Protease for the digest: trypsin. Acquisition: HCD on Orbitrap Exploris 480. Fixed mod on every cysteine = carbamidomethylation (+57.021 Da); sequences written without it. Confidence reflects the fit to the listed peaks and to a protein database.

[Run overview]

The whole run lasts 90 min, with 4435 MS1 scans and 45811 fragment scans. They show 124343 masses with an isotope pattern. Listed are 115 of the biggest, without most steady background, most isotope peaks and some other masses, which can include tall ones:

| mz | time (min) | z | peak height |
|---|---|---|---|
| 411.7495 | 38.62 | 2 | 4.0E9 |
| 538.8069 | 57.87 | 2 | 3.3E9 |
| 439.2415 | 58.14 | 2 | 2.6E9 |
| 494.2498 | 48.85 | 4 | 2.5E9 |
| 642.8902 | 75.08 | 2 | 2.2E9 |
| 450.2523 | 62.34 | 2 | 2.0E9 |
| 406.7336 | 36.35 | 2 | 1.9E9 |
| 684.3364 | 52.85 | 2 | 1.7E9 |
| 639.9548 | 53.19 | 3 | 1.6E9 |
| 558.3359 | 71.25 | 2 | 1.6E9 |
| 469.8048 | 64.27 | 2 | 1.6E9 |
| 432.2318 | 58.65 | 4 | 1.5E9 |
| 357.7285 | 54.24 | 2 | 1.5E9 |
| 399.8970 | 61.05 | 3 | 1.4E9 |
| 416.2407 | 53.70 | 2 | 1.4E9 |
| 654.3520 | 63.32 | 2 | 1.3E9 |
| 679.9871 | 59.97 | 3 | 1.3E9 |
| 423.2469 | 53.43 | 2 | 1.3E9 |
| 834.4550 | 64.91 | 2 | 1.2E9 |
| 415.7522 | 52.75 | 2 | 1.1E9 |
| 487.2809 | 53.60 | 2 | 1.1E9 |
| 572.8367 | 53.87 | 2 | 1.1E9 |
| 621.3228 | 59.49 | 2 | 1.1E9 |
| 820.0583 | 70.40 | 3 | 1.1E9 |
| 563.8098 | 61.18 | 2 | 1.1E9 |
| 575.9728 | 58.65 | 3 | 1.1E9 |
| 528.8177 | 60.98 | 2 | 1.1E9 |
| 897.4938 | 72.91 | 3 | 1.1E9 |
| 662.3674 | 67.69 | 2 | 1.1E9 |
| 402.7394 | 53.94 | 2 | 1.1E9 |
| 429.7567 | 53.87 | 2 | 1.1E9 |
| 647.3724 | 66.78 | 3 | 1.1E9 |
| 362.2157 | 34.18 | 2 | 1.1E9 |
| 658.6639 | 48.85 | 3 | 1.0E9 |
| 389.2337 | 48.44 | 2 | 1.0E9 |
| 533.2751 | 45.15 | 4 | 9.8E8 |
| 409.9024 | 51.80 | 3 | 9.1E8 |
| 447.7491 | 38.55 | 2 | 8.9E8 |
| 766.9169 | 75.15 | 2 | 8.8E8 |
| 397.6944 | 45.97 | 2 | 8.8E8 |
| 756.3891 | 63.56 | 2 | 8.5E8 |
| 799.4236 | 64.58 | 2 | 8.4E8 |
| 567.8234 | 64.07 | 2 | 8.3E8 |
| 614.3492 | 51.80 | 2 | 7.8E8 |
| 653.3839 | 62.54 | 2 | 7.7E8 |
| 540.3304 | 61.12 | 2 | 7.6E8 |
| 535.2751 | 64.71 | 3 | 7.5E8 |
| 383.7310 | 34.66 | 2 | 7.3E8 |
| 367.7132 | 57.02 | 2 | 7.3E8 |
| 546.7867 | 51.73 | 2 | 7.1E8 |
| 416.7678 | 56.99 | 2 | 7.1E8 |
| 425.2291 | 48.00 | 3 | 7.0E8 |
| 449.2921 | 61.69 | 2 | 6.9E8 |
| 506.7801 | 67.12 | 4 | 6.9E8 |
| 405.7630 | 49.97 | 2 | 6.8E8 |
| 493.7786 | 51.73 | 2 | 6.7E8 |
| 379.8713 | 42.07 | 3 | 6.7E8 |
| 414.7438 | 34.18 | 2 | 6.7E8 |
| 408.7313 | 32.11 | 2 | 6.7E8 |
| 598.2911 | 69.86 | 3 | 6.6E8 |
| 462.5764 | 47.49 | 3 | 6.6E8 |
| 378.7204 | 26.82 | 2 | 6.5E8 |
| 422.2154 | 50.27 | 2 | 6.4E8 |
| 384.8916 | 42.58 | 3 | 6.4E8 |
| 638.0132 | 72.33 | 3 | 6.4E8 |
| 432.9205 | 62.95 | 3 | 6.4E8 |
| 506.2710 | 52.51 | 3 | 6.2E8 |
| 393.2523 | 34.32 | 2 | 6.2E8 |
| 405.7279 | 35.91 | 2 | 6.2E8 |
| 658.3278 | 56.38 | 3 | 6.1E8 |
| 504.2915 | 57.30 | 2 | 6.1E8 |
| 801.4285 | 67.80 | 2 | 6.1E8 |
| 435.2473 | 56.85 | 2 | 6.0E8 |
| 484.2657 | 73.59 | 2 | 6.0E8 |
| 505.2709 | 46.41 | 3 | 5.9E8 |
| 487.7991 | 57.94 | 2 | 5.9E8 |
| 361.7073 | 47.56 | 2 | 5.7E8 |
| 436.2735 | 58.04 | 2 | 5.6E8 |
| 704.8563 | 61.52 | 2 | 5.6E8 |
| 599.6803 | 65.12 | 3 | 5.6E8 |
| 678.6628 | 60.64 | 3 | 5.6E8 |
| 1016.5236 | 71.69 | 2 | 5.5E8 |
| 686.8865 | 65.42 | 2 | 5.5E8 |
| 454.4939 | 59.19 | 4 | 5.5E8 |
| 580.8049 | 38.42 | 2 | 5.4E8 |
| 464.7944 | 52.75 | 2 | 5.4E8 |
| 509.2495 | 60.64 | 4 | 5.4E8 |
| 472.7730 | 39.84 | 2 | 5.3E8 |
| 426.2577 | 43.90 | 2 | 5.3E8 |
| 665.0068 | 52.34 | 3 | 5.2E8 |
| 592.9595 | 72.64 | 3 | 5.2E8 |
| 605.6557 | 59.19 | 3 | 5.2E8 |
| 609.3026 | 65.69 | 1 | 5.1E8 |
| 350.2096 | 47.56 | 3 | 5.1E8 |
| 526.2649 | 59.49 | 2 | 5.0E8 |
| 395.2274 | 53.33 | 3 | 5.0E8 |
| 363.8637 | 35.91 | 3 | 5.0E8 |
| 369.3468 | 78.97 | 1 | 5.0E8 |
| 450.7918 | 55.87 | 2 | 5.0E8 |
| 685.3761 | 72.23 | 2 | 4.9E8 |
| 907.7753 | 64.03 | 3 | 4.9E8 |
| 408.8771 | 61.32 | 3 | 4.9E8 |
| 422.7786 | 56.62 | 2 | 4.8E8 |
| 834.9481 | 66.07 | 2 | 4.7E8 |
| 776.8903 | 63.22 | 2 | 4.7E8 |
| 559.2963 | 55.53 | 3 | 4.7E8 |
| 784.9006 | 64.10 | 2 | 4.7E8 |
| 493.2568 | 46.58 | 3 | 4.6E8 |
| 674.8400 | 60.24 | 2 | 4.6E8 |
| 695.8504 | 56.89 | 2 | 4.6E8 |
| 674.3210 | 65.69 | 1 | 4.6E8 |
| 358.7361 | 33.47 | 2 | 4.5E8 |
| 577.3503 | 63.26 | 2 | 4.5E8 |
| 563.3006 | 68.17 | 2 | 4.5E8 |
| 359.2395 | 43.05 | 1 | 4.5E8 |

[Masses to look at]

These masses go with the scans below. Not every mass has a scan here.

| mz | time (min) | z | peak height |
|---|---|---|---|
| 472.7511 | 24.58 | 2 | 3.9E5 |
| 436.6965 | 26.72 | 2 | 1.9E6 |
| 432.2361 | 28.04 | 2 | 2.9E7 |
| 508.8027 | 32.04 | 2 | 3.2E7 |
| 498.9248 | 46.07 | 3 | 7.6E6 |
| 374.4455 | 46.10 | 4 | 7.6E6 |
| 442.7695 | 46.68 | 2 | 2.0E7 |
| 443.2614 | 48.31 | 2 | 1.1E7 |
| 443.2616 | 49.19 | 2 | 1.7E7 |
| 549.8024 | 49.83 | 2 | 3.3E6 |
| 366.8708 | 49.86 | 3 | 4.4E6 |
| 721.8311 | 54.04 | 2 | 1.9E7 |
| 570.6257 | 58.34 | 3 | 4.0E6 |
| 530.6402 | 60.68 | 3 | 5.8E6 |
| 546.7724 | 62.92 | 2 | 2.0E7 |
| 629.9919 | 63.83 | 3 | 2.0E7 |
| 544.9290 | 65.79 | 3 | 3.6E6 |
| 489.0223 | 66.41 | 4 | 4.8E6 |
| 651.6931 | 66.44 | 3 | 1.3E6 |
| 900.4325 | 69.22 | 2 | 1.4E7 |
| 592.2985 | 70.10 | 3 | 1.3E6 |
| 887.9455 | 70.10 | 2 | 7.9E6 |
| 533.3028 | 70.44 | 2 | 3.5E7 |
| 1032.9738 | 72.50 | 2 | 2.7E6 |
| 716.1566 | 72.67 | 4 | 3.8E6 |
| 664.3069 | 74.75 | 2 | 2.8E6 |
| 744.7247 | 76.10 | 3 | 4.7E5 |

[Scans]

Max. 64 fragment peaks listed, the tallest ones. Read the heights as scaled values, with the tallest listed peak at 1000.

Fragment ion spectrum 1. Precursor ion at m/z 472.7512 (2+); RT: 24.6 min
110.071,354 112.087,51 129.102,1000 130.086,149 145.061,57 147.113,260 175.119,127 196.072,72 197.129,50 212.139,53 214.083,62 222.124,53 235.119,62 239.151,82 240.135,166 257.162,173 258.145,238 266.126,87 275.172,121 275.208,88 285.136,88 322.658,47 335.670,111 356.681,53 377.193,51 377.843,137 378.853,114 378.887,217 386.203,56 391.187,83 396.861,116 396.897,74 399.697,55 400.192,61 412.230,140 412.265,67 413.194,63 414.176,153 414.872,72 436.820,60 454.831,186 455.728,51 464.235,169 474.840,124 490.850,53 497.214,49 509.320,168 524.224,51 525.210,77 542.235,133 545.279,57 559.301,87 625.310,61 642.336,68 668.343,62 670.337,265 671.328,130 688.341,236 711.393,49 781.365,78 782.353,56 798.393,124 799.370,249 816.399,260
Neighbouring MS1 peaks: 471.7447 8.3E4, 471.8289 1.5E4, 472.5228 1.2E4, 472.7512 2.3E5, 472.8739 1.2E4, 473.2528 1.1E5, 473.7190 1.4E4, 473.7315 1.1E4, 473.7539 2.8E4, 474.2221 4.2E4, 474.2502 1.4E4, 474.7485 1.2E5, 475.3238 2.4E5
Rank 1: KQEFHQK 0.99
Peak labels: imm. H at 110.071, y1-H2O at 129.102, y1-NH3 at 130.086, y1 at 147.113, b2-H2O at 239.151, b2-NH3 at 240.135, b2 at 257.162, y2-NH3 at 258.145, int HQ at 266.126, y2 at 275.172, int FH at 285.136, b5^2+ at 335.670, b3 at 386.203, b6-NH3^2+ at 391.187, b6^2+ at 399.697, y6-NH3^2+ at 400.192, y3 at 412.230, int FHQ at 413.194, int EFH at 414.176, p-NH3^2+ at 464.235, int QEFH at 542.235, y4 at 559.301, a5 at 642.336, b5 at 670.337, y5 at 688.341, b6-NH3 at 781.365, b6 at 798.393, y6-NH3 at 799.370, y6 at 816.399

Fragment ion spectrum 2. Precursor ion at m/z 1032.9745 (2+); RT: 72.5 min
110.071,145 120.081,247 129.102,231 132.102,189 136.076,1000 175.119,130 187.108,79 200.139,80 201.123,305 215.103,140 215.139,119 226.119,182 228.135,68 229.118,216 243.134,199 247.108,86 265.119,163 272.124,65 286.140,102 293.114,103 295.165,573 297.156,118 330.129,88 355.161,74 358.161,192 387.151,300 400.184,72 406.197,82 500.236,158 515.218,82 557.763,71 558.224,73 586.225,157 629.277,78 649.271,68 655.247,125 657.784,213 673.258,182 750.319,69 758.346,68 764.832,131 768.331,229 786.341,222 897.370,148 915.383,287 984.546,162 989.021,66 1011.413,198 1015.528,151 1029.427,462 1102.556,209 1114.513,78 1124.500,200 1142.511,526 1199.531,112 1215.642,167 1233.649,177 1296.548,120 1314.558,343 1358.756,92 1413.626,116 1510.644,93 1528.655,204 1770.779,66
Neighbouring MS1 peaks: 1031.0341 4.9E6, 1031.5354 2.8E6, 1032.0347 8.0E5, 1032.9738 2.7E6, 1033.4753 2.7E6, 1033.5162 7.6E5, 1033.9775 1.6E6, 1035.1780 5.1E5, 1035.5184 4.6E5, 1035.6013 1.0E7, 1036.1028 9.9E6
Rank 1: EGDFHSIENIGDVDLEYL 0.99
Peak labels: imm. H at 110.071, imm. F at 120.081, y1 at 132.102, imm. Y at 136.076, int DV-CO at 187.108, int NI-CO at 200.139, int SI at 201.123, int DV at 215.103, int IE-CO at 215.139, int NI at 228.135, int DL at 229.118, int IE at 243.134, int EY-CO at 265.119, int GDV at 272.124, int IGD at 286.140, int EY at 293.114, y2 at 295.165, int DVD at 330.129, int DLE at 358.161, int GDVD at 387.151, int NIGD at 400.184, y3-H2O at 406.197, b9^2+ at 515.218, b5 at 586.225, b12-NH3^2+ at 649.271, b6-H2O at 655.247, b12^2+ at 657.784, b6 at 673.258, a7 at 758.346, b14^2+ at 764.832, b7-H2O at 768.331, b7 at 786.341, b8-H2O at 897.370, b8 at 915.383, b9-H2O at 1011.413, b9 at 1029.427, a10 at 1114.513, b10-H2O at 1124.500, b10 at 1142.511, b11 at 1199.531, b12-H2O at 1296.548, b12 at 1314.558, b13 at 1413.626, b14-H2O at 1510.644, b14 at 1528.655, b16 at 1770.779

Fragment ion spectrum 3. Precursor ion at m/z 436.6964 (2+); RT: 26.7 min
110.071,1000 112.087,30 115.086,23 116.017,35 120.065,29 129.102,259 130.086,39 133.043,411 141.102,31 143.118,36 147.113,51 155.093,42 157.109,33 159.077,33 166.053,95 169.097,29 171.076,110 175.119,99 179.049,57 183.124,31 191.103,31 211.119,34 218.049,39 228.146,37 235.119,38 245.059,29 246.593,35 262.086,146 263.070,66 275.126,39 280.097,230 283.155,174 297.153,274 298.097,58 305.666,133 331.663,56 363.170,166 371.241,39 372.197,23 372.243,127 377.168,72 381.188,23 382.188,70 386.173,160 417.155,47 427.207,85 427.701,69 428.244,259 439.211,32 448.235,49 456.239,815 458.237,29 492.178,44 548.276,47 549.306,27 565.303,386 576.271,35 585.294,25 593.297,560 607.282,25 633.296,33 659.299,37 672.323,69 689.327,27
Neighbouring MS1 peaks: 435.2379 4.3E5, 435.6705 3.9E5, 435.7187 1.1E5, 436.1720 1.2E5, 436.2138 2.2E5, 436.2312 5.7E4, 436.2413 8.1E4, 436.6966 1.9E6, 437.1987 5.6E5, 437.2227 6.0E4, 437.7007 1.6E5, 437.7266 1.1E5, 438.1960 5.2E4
Rank 1: RAPMHCT 0.90
Peak labels: imm. H at 110.071, imm. R-NH3 at 112.087, y1 at 120.065, imm. C(cam) at 133.043, int AP-CO at 141.102, int AP at 169.097, b2-NH3 at 211.119, b2 at 228.146, y2-H2O at 262.086, y2 at 280.097, b5^2+ at 297.153, int HC at 298.097, b6^2+ at 377.168, y3 at 417.155, a4 at 428.244, b4-NH3 at 439.211, b4 at 456.239, a5 at 565.303, b5-NH3 at 576.271, b5 at 593.297

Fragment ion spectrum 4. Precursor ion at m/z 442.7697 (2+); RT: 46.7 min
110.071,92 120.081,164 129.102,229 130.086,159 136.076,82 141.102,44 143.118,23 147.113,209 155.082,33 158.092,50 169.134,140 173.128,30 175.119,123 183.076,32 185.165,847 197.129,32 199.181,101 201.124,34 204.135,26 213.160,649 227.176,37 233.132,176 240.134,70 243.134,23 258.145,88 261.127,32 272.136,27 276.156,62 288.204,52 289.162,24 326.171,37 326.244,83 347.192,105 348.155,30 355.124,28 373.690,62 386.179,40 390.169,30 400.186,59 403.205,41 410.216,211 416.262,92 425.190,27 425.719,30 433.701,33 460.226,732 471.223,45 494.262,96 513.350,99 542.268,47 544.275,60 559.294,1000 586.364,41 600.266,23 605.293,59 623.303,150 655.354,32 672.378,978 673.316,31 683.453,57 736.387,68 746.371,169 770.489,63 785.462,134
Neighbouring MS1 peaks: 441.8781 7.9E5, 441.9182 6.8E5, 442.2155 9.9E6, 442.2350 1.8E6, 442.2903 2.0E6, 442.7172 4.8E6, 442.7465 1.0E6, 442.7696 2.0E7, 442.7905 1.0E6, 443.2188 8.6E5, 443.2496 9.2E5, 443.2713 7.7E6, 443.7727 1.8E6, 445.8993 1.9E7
Rank 1: VLIVGNGGR 0.99
Peak labels: y1-NH3 at 158.092, y1 at 175.119, a2 at 185.165, int LI-CO at 199.181, b2 at 213.160, int LI at 227.176, y3-NH3 at 272.136, y3 at 289.162, b3 at 326.244, y4-NH3 at 386.179, y4 at 403.205, y5 at 460.226, y6-NH3 at 542.268, y6 at 559.294, y7-NH3 at 655.354, y7 at 672.378, y8 at 785.462
Probably mixed in: M[+15.9949]LEFAEK (2+), giving y1 at 147.113, b2 at 261.127, y2 at 276.156, y3 at 347.192, b3 at 390.169, y4 at 494.262, y5 at 623.303, y6 at 736.387

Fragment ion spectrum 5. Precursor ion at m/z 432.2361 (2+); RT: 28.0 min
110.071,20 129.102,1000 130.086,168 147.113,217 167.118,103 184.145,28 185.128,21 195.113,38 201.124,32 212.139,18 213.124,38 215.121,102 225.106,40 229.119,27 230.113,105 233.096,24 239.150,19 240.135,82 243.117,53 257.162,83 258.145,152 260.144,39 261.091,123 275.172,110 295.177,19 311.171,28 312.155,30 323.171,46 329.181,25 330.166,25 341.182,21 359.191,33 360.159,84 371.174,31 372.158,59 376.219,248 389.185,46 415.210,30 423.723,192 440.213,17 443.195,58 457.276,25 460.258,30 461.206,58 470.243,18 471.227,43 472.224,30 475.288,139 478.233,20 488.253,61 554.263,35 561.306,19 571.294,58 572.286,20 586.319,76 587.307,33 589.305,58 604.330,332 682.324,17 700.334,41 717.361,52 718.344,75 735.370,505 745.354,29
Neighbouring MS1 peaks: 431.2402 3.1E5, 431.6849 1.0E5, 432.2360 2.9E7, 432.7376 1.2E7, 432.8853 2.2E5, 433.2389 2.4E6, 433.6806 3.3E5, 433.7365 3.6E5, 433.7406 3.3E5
Rank 1: no confident match

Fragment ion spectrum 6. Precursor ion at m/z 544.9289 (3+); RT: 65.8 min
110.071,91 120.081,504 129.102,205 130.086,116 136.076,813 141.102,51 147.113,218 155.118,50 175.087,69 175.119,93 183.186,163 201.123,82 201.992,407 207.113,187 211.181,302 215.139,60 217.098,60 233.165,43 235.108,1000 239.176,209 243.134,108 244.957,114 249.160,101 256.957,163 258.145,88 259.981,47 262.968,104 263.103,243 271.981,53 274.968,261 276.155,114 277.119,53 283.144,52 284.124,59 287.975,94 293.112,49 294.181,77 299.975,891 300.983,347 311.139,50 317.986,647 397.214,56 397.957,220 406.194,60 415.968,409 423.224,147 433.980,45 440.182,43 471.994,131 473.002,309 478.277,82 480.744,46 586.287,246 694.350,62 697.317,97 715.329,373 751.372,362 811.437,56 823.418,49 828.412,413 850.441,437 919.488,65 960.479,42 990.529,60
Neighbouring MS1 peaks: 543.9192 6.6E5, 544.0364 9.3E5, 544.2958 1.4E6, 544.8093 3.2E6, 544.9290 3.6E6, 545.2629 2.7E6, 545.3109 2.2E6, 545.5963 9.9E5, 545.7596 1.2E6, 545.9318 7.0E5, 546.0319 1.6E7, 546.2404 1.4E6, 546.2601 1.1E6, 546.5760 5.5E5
Rank 1: YAGFSFHDSLDVFK 0.90
Peak labels: imm. H at 110.071, imm. F at 120.081, y1-H2O at 129.102, y1-NH3 at 130.086, imm. Y at 136.076, y1 at 147.113, a2 at 207.113, b2-H2O at 217.098, b2 at 235.108, y2 at 294.181, y8^2+ at 480.744, y7 at 823.418, y8 at 960.479

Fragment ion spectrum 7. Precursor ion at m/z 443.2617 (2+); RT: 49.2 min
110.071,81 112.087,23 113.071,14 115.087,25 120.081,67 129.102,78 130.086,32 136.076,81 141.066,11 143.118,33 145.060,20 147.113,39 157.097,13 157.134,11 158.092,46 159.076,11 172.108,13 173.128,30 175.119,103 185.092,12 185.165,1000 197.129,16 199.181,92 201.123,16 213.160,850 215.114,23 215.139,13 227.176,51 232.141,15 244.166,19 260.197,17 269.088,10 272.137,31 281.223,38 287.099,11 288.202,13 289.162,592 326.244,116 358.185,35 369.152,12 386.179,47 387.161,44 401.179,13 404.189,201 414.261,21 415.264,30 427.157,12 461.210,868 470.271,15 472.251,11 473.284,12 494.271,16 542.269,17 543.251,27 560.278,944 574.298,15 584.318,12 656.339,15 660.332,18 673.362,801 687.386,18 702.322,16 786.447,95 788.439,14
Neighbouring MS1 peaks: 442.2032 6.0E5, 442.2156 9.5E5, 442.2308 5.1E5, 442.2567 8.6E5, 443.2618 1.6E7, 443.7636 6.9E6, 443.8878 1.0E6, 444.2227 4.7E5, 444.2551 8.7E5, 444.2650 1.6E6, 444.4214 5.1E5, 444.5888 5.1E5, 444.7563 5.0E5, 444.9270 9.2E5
Compared with scan 4, this peptide measures about 0.98 Da heavier. Recurring here: scan 4's b2, b3, y1 and y3. Shifted by that mass: that scan's y4 to 404.189, y5 to 461.210, y6 to 560.278, y7 to 673.362, y8 to 786.447.
Rank 1: VLIVGN[+0.9840]GGR 0.99
Peak labels: imm. R-NH3 at 112.087, int VG-CO at 129.102, int VG at 157.097, y1-NH3 at 158.092, y1 at 175.119, a2 at 185.165, int LI-CO at 199.181, b2 at 213.160, y2-NH3 at 215.114, int LI at 227.176, y2 at 232.141, y3-NH3 at 272.137, int GN[+0.9840]GG at 287.099, y3 at 289.162, b3 at 326.244, y4-H2O at 386.179, y4-NH3 at 387.161, y4 at 404.189, y5 at 461.210, y6-NH3 at 543.251, y6 at 560.278, y7-NH3 at 656.339, y7 at 673.362, y8 at 786.447

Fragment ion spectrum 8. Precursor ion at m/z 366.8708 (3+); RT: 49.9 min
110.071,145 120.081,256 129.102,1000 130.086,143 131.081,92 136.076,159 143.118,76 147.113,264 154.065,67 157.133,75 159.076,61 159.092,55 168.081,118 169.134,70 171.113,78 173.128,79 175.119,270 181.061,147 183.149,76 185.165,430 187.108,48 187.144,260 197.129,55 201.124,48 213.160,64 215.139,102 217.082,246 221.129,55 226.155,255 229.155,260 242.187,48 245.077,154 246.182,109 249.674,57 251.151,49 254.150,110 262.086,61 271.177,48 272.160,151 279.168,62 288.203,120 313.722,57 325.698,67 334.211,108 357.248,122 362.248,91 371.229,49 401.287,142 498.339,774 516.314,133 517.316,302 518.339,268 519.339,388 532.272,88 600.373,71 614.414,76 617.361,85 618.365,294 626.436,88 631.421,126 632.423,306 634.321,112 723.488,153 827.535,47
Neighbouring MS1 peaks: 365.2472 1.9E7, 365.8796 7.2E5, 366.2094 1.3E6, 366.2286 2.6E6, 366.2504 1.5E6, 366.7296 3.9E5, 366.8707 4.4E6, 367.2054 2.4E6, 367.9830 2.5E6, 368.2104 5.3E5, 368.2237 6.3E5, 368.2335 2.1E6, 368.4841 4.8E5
Rank 1: DEMPKPILR 0.99
Peak labels: y1 at 175.119, a2 at 217.082, b2 at 245.077, y4^2+ at 249.674, y2-NH3 at 271.177, y2 at 288.203, y5^2+ at 313.722, y6^2+ at 362.248, y3 at 401.287, y4 at 498.339, y5 at 626.436, y6 at 723.488

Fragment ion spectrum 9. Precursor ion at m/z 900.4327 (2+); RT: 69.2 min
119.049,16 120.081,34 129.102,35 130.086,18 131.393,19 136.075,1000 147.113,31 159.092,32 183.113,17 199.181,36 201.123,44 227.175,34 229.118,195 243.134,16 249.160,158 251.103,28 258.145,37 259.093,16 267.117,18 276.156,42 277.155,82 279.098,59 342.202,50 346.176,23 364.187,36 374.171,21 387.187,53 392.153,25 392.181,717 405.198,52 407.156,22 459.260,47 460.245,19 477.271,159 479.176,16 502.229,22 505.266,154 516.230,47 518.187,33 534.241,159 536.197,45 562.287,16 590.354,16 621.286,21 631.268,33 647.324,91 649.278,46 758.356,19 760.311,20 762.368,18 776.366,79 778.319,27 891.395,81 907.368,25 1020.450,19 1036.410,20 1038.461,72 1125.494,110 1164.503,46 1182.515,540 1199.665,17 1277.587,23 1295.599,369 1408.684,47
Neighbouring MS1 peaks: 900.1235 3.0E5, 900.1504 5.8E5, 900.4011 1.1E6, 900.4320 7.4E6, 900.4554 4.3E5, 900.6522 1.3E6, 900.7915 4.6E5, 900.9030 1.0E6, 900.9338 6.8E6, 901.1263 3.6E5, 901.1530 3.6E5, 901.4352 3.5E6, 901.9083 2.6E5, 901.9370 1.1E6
Rank 1: LDYIIGSFDEIEEEK 0.99
Peak labels: imm. F at 120.081, y1-H2O at 129.102, y1-NH3 at 130.086, imm. Y at 136.075, y1 at 147.113, int II-CO at 199.181, a2 at 201.123, int II at 227.175, b2 at 229.118, int EI at 243.134, int YI-CO at 249.160, int DY-CO at 251.103, y2-H2O at 258.145, int EE at 259.093, y2 at 276.156, int YI at 277.155, int DY at 279.098, a3 at 364.187, b3-H2O at 374.171, y3-H2O at 387.187, b3 at 392.181, y3 at 405.198, int GSFD at 407.156, a4 at 477.271, int SFDE at 479.176, b4 at 505.266, y4-H2O at 516.230, y4 at 534.241, y5 at 647.324, y6-H2O at 758.356, y6 at 776.366, y7 at 891.395, y8-H2O at 1020.450, y8 at 1038.461, y9 at 1125.494, y10-H2O at 1164.503, y10 at 1182.515, y11-H2O at 1277.587, y11 at 1295.599, y12 at 1408.684

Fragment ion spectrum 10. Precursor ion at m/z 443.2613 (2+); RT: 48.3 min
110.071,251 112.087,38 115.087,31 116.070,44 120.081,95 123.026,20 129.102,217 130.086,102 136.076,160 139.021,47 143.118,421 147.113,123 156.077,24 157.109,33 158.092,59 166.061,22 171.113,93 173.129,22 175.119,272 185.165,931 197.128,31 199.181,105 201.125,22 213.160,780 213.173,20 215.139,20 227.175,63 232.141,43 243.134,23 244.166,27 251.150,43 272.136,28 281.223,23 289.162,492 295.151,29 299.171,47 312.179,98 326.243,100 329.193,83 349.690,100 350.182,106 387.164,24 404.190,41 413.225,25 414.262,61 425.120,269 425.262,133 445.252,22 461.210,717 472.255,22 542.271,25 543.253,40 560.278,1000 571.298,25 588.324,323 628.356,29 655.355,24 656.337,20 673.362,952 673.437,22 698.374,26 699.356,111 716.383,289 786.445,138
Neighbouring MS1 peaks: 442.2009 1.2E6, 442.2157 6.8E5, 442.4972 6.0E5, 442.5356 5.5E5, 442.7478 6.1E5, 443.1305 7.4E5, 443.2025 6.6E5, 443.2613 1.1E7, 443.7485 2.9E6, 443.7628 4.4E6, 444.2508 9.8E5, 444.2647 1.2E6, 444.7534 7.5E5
The same precursor as scan 7. The peaks in common include that scan's y1, y2, y3, y4, y5, y6, y7 and y8.
Rank 1: VLIVGN[+0.9840]GGR 0.99
Peak labels: imm. R-NH3 at 112.087, y1-H2O at 157.109, y1-NH3 at 158.092, y1 at 175.119, a2 at 185.165, int LI-CO at 199.181, b2 at 213.160, int LI at 227.175, y2 at 232.141, y3-NH3 at 272.136, y3 at 289.162, b3 at 326.243, y4-NH3 at 387.164, y4 at 404.190, y5 at 461.210, y6-NH3 at 543.253, y6 at 560.278, y7-NH3 at 656.337, y7 at 673.362, y8 at 786.445

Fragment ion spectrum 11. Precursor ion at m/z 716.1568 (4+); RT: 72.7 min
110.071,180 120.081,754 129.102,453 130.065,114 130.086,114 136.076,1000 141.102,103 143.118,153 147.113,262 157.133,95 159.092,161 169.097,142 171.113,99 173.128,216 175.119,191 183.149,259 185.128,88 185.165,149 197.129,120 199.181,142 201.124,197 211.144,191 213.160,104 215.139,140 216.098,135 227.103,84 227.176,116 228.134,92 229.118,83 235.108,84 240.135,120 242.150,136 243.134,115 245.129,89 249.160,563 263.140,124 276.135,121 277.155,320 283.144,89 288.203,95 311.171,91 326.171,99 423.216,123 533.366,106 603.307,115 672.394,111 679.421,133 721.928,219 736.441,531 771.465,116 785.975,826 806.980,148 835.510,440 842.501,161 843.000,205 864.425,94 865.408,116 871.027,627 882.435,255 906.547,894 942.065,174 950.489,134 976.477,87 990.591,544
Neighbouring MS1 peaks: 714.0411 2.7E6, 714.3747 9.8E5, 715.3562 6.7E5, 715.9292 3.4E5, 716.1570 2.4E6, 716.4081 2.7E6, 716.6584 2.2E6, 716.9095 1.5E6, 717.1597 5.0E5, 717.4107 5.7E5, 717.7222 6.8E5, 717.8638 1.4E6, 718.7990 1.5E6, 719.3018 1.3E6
Rank 1: LYFSLSGNPAAAVVNYELLVRPALRK 0.90
Peak labels: imm. F at 120.081, y1-H2O at 129.102, y1-NH3 at 130.086, imm. Y at 136.076, int PA-CO at 141.102, int AV-CO at 143.118, y1 at 147.113, int AL-CO at 157.133, int PA at 169.097, int AV at 171.113, int SL-CO at 173.128, int AL at 185.128, int LV-CO at 185.165, int LL-CO at 199.181, int SL at 201.124, int LV at 213.160, int EL-CO at 215.139, int LL at 227.176, int FS at 235.108, int PAA at 240.135, int AAV at 242.150, int EL at 243.134, a2 at 249.160, b2 at 277.155, int PAAA at 311.171, y9^2+ at 533.366, y11^2+ at 679.421, y12^2+ at 736.441, y13^2+ at 785.975, y14^2+ at 835.510, b8-H2O at 864.425, b8-NH3 at 865.408, y15^2+ at 871.027, b8 at 882.435, y16^2+ at 906.547, y17^2+ at 942.065, y18^2+ at 990.591

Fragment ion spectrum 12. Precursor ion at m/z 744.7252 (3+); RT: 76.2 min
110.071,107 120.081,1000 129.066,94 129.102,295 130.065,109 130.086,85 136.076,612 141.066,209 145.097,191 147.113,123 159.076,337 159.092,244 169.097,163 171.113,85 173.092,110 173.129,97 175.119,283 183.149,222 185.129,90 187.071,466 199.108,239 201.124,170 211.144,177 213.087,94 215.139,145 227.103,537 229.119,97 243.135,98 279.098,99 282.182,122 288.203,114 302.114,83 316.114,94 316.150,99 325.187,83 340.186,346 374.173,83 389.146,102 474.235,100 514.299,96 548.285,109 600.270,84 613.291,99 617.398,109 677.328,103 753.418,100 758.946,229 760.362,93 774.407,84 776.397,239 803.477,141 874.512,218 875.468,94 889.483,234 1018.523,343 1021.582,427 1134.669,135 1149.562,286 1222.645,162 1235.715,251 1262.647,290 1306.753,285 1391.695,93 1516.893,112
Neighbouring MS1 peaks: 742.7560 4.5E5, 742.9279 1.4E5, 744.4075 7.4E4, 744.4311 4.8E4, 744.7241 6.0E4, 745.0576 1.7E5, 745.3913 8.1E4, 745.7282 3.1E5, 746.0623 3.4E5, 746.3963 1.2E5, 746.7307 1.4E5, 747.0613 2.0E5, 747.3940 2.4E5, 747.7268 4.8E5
Rank 1: TAYDYLGLISFLTAGKDEVR 0.70; alternatively something unlisted 0.30
Peak labels: imm. F at 120.081, imm. Y at 136.076, a2 at 145.097, b2 at 173.092, y1 at 175.119, y14^2+ at 753.418, y7 at 774.407, y8 at 875.468, y11 at 1222.645

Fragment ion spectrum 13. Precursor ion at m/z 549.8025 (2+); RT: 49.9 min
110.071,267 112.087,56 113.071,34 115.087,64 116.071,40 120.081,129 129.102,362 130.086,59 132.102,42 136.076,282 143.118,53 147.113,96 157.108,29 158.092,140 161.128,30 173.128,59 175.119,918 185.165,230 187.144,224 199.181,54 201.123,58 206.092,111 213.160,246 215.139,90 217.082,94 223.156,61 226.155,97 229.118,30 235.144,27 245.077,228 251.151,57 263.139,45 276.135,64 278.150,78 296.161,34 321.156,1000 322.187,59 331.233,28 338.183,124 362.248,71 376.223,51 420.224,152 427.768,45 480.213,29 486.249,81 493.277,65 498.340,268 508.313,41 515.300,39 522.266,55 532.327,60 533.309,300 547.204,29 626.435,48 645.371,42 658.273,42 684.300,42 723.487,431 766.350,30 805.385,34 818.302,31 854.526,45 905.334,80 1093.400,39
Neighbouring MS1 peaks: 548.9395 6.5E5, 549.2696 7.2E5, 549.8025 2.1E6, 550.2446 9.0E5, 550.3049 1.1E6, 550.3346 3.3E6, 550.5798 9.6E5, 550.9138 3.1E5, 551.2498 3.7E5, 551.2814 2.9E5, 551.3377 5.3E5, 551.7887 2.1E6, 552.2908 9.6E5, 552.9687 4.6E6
Same neutral mass as scan 8, in a different charge state and at about the same time. Recurring here: that scan's b2, y1, y4, y5, y6 and y6^2+.
Rank 1: DEMPKPILR 0.98
Peak labels: imm. R-NH3 at 112.087, y1-H2O at 157.108, y1-NH3 at 158.092, y1 at 175.119, a2 at 217.082, b2 at 245.077, y6^2+ at 362.248, y7^2+ at 427.768, y4 at 498.340, y5 at 626.435, y6 at 723.487, y7 at 854.526

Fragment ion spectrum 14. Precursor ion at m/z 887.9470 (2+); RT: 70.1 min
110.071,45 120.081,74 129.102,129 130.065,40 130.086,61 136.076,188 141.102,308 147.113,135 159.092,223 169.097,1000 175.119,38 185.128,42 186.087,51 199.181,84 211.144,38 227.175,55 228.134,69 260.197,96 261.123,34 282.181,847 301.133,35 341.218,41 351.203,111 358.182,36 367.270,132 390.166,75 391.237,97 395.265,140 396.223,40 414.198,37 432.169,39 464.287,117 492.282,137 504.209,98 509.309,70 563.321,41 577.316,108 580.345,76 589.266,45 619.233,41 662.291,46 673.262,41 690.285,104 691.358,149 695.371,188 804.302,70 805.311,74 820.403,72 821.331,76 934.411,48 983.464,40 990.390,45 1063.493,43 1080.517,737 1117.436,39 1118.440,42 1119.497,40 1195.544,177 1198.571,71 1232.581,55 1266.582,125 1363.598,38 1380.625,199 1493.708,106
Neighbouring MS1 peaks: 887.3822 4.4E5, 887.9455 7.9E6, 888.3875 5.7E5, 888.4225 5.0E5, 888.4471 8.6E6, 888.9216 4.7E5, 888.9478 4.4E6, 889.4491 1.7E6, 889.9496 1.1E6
Rank 1: PALLNADPYENWMIK 0.99
Peak labels: y1-H2O at 129.102, y1-NH3 at 130.086, imm. Y at 136.076, a2 at 141.102, y1 at 147.113, imm. W at 159.092, b2 at 169.097, int AL at 185.128, int NA at 186.087, int LL-CO at 199.181, int LL at 227.175, int LN at 228.134, y2 at 260.197, int PY at 261.123, b3 at 282.181, int LLN at 341.218, a4 at 367.270, int PYE at 390.166, y3 at 391.237, b4 at 395.265, int LNAD at 414.198, int NWM at 432.169, b5-NH3 at 492.282, int PYEN at 504.209, b5 at 509.309, b6-NH3 at 563.321, y4 at 577.316, b6 at 580.345, y9-H2O^2+ at 589.266, int PYENW at 690.285, y5 at 691.358, b7 at 695.371, y6 at 820.403, int PYENWM at 821.331, y7 at 983.464, y8-NH3 at 1063.493, y8 at 1080.517, y9 at 1195.544, b11 at 1198.571, y10 at 1266.582, y11-NH3 at 1363.598, y11 at 1380.625, y12 at 1493.708

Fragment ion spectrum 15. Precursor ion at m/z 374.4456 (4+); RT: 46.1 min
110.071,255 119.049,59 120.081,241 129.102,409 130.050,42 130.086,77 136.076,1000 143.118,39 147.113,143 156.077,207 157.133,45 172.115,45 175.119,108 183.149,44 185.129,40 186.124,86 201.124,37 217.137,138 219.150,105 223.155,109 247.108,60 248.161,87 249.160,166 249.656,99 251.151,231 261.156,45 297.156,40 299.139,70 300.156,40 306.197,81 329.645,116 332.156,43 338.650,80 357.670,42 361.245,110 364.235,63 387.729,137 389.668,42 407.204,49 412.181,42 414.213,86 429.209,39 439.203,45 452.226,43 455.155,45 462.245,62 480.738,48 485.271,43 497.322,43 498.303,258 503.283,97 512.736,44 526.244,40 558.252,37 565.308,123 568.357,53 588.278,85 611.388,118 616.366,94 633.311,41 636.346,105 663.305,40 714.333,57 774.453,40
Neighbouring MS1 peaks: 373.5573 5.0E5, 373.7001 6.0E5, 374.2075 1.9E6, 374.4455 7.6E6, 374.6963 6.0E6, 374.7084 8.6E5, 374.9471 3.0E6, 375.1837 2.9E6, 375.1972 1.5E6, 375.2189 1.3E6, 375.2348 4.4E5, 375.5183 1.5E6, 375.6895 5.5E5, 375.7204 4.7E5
Rank 1: GKENEYYIHITK 0.99
Peak labels: imm. H at 110.071, y1-H2O at 129.102, y1-NH3 at 130.086, imm. Y at 136.076, y1 at 147.113, b2 at 186.124, int IH-CO at 223.155, y2 at 248.161, y4^2+ at 249.656, int IH at 251.151, b3-H2O at 297.156, y5^2+ at 306.197, y3 at 361.245, int IHI at 364.235, y6^2+ at 387.729, b4-NH3 at 412.181, int YIH at 414.213, b4 at 429.209, y4 at 498.303, b5 at 558.252, y5 at 611.388, y6 at 774.453

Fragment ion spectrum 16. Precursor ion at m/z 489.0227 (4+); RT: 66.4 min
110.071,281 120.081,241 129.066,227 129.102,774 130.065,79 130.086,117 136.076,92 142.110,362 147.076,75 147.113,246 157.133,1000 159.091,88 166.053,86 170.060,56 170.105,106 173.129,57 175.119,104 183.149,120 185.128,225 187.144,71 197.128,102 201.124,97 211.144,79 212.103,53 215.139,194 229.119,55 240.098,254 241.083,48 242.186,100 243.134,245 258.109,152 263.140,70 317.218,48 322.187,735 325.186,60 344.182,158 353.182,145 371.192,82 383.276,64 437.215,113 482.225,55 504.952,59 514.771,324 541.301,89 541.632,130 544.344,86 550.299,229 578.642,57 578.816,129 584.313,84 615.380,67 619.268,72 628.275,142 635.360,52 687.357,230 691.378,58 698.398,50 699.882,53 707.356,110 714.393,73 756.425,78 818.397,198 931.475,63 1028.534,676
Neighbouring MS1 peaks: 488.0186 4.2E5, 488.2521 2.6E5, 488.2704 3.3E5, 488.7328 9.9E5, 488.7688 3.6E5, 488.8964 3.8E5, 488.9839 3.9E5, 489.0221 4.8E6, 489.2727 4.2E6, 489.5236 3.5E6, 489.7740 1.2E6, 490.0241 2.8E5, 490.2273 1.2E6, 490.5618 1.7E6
Rank 1: ALEQLELKPIMHLDFR 0.99
Peak labels: imm. H at 110.071, imm. F at 120.081, a2 at 157.133, y1 at 175.119, int PI-CO at 183.149, b2 at 185.128, int LD-CO at 201.124, int PI at 211.144, int LE-CO at 215.139, int LD at 229.119, int EQ-H2O at 240.098, int LK at 242.186, int LE at 243.134, int EQ at 258.109, y2 at 322.187, y5^2+ at 344.182, int LEQ-H2O at 353.182, int LEQ at 371.192, y3 at 437.215, y8^2+ at 514.771, y4 at 550.299, y9^2+ at 578.816, y10^2+ at 635.360, y5 at 687.357, y11^2+ at 699.882, int PIMHLD at 707.356, y12^2+ at 756.425, y6 at 818.397, y7 at 931.475, y8 at 1028.534

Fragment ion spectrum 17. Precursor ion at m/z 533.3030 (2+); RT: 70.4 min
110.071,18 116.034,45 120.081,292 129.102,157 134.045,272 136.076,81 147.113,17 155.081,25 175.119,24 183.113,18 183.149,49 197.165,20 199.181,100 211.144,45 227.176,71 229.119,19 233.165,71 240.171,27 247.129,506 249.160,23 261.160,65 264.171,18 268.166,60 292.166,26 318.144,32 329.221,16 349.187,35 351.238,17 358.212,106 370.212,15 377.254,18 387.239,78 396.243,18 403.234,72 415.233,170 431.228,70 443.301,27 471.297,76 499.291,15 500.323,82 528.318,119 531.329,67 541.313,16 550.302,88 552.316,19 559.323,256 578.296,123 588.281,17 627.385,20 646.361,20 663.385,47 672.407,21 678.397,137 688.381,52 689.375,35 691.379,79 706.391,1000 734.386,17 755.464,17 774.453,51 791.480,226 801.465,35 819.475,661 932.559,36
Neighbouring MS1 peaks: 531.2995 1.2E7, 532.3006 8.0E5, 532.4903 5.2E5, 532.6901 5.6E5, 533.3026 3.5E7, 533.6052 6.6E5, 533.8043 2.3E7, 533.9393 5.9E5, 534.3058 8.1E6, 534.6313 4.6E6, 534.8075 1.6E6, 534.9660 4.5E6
Rank 1: KYGPLFILD 0.99
Peak labels: y1-H2O at 116.034, imm. F at 120.081, y1 at 134.045, imm. Y at 136.076, int GP at 155.081, int PL-CO at 183.149, int IL-CO at 199.181, int PL at 211.144, int IL at 227.176, y2-H2O at 229.119, int LF-CO at 233.165, y2 at 247.129, int LF at 261.160, a2 at 264.171, int GPL at 268.166, b2 at 292.166, int YGP at 318.144, b3 at 349.187, int PLF at 358.212, int GPLF at 415.233, int YGPL at 431.228, int PLFI at 471.297, a5 at 531.329, b5-H2O at 541.313, b5 at 559.323, a6 at 678.397, b6-H2O at 688.381, b6 at 706.391, a7 at 791.480, b7-H2O at 801.465, b7 at 819.475, b8 at 932.559

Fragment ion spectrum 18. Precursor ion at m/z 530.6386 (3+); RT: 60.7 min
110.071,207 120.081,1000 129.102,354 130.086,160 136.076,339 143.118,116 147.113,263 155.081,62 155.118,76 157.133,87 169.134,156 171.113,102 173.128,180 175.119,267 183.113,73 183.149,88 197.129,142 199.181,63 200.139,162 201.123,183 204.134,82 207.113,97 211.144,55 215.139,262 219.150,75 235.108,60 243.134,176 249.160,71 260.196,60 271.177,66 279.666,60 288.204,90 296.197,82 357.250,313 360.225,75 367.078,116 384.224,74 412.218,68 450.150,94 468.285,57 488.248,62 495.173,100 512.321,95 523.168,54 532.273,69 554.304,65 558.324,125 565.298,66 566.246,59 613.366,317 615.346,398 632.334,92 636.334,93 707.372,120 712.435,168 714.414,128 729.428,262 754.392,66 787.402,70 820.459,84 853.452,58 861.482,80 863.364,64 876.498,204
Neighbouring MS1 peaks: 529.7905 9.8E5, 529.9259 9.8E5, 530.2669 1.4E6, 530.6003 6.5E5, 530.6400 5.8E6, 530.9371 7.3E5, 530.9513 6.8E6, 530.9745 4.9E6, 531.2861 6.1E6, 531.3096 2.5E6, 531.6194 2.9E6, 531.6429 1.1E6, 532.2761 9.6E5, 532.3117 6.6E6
Rank 1: KPVGSFIFVGPTGVGK 0.90
Peak labels: imm. F at 120.081, y1-H2O at 129.102, y1-NH3 at 130.086, y1 at 147.113, b4-NH3^2+ at 183.113, y2 at 204.134, y6^2+ at 279.666, y4 at 360.225, int PTGVG at 412.218, int PVGSF at 488.248, y6 at 558.324, y7 at 615.346, y8 at 714.414, b7 at 729.428, y9 at 861.482, b8 at 876.498

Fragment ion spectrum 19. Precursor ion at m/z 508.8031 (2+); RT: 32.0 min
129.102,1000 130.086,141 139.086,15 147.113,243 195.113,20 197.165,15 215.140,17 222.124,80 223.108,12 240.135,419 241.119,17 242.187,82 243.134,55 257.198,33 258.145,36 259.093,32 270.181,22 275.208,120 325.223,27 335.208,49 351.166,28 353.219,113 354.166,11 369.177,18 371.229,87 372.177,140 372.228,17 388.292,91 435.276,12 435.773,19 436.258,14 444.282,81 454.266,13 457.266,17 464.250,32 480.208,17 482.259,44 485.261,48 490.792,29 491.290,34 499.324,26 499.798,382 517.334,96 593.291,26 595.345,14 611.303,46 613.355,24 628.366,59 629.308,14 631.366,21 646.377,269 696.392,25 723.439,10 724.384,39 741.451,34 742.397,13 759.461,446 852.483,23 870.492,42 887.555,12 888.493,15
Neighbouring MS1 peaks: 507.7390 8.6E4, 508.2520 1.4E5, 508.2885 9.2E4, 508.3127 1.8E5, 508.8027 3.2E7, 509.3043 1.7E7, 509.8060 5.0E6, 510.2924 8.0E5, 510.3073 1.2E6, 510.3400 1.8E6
Rank 1: KELEKLEK 0.90; alternatively EKIEELKK 0.05
The fragments do not clearly separate these candidates.
Peak labels (best match): y1-H2O at 129.102, y1-NH3 at 130.086, y1 at 147.113, int EL-CO at 215.140, b2-H2O at 240.135, b2-NH3 at 241.119, int KL at 242.187, int EL at 243.134, b2 at 258.145, b3-H2O at 353.219, int ELE-H2O at 354.166, b3 at 371.229, int ELE at 372.177, b4-H2O at 482.259, y4-H2O at 499.324, p-H2O^2+ at 499.798, y4 at 517.334, b5 at 628.366, y5 at 646.377, b6-H2O at 723.439, b6 at 741.451, y6 at 759.461, b7-H2O at 852.483, b7 at 870.492

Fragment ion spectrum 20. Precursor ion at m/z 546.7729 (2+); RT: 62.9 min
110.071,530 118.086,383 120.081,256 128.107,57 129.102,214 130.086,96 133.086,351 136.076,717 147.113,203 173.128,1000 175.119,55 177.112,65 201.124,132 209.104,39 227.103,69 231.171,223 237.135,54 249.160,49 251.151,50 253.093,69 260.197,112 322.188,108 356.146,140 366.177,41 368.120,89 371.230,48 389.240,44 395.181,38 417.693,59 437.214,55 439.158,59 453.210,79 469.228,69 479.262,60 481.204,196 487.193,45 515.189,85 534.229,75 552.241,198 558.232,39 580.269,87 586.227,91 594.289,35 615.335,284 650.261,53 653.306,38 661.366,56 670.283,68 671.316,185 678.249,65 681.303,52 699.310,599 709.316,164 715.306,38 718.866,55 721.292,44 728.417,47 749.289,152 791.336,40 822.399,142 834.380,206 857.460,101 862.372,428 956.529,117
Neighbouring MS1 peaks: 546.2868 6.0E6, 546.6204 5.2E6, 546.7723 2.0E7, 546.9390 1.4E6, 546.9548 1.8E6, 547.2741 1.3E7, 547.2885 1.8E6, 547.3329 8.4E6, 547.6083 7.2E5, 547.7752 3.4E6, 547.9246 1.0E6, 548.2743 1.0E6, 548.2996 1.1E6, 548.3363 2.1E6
Rank 1: no confident match

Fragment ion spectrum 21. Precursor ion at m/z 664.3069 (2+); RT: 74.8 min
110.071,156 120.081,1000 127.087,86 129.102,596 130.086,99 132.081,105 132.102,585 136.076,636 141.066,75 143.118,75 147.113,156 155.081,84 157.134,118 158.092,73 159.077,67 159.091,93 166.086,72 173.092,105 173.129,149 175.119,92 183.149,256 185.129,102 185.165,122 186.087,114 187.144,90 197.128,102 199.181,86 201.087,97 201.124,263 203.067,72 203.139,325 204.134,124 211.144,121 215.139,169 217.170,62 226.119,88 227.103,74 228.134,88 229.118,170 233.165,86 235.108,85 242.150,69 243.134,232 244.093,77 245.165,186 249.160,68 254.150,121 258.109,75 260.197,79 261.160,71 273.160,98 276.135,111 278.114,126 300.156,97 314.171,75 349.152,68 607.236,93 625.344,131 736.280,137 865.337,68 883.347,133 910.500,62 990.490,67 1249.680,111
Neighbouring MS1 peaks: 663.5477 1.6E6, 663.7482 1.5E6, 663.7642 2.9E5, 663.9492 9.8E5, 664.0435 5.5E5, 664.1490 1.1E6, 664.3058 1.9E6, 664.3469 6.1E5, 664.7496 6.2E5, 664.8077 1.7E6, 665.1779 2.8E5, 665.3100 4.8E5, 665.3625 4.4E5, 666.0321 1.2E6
Rank 1: SDFQEEFIEAL 0.99
Peak labels: imm. F at 120.081, y1 at 132.102, y2-H2O at 185.129, b2 at 203.067, y2 at 203.139, y3-H2O at 314.171, b5 at 607.236, b6 at 736.280, b7-H2O at 865.337, b7 at 883.347

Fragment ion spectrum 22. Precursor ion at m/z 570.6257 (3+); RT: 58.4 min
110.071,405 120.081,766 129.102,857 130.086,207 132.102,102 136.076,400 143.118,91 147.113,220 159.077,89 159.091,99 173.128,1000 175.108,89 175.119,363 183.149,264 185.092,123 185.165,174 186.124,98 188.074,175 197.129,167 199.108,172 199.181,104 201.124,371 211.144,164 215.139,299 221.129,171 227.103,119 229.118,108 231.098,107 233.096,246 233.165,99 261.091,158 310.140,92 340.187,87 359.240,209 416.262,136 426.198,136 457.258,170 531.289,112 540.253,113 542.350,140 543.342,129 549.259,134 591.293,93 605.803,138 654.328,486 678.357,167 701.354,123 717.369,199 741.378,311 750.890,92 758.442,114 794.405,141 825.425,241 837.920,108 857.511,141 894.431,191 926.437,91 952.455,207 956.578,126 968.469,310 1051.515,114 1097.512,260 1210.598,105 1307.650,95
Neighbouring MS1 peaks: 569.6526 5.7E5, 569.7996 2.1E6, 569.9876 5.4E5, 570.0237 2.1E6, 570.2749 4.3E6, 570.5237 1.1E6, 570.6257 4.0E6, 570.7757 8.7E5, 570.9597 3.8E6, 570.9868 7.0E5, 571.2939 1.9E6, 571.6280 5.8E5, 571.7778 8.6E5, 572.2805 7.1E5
Rank 1: SLTTPLEGGHWDIQR 0.99
Peak labels: imm. H at 110.071, imm. W at 159.091, a2 at 173.128, y1 at 175.119, b2 at 201.124, int PLE at 340.187, y3 at 416.262, y4 at 531.289, y9-H2O^2+ at 540.253, y9^2+ at 549.259, int PLEGGH at 591.293, y10^2+ at 605.803, y11^2+ at 654.328, y5 at 717.369, y7-NH3 at 894.431, y8 at 968.469, y9 at 1097.512, y10 at 1210.598, y11 at 1307.650
Probably mixed in: MEIDNSSVGRHPEFGFDIAR (4+), giving b2 at 261.091, y3 at 359.240, y6 at 678.357, y7 at 825.425, y9 at 1051.515

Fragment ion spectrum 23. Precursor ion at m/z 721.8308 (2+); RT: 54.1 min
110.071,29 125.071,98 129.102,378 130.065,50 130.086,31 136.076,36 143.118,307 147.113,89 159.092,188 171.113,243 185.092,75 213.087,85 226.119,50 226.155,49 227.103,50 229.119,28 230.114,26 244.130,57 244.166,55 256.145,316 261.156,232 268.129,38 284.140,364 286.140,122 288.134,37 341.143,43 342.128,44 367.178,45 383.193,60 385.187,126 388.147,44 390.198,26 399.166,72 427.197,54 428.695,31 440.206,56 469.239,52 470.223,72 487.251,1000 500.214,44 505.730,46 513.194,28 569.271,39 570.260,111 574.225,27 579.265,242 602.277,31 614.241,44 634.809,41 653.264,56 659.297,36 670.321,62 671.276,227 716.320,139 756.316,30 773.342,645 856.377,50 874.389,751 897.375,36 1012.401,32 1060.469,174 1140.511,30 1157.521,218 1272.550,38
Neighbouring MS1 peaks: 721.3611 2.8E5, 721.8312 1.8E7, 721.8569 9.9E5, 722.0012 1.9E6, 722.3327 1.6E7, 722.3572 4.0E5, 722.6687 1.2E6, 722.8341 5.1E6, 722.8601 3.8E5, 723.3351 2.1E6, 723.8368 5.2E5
Rank 1: GLDPWTGGGDPENK 0.99
Peak labels: y1-H2O at 129.102, y1-NH3 at 130.086, a2 at 143.118, y1 at 147.113, imm. W at 159.092, b2 at 171.113, int DP-CO at 185.092, int DP at 213.087, int PE at 227.103, int LD at 229.119, y2-NH3 at 244.130, int PW-CO at 256.145, y2 at 261.156, b3-H2O at 268.129, int PW at 284.140, b3 at 286.140, int WT at 288.134, int PEN at 341.143, int DPE at 342.128, int PWT-H2O at 367.178, b4 at 383.193, int PWT at 385.187, y3 at 390.198, int DPW at 399.166, y9-H2O^2+ at 428.695, y4-H2O at 469.239, y4-NH3 at 470.223, y4 at 487.251, int DPWT at 500.214, b5 at 569.271, y11-H2O^2+ at 570.260, y11^2+ at 579.265, y5 at 602.277, y6 at 659.297, b6 at 670.321, y7 at 716.320, y8-NH3 at 756.316, y8 at 773.342, y9-H2O at 856.377, y9 at 874.389, y10 at 1060.469, y11 at 1157.521, y12 at 1272.550

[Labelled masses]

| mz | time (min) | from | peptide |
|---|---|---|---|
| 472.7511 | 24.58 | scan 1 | KQEFHQK |
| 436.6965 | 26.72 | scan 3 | RAPMHCT |
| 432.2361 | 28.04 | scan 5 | unassigned |
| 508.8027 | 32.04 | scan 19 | KELEKLEK |
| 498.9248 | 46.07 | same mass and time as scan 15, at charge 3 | GKENEYYIHITK |
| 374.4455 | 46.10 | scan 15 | GKENEYYIHITK |
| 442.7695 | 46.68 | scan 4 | VLIVGNGGR |
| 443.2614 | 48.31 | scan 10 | VLIVGN[+0.9840]GGR |
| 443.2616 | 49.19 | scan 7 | VLIVGN[+0.9840]GGR |
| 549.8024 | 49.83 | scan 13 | DEMPKPILR |
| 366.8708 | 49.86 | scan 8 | DEMPKPILR |
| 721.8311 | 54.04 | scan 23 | GLDPWTGGGDPENK |
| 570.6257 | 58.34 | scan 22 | SLTTPLEGGHWDIQR |
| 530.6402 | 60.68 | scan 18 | KPVGSFIFVGPTGVGK |
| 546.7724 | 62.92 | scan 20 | unassigned |
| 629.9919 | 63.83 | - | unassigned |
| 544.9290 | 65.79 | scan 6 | YAGFSFHDSLDVFK |
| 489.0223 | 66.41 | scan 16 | ALEQLELKPIMHLDFR |
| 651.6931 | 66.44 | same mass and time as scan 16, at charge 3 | ALEQLELKPIMHLDFR |
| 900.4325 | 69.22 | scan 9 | LDYIIGSFDEIEEEK |
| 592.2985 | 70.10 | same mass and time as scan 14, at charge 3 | PALLNADPYENWMIK |
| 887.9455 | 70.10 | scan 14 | PALLNADPYENWMIK |
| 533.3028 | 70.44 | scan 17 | KYGPLFILD |
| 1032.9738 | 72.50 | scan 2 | EGDFHSIENIGDVDLEYL |
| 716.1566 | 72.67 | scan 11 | LYFSLSGNPAAAVVNYELLVRPALRK |
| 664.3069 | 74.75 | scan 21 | SDFQEEFIEAL |
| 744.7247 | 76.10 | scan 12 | TAYDYLGLISFLTAGKDEVR (uncertain) |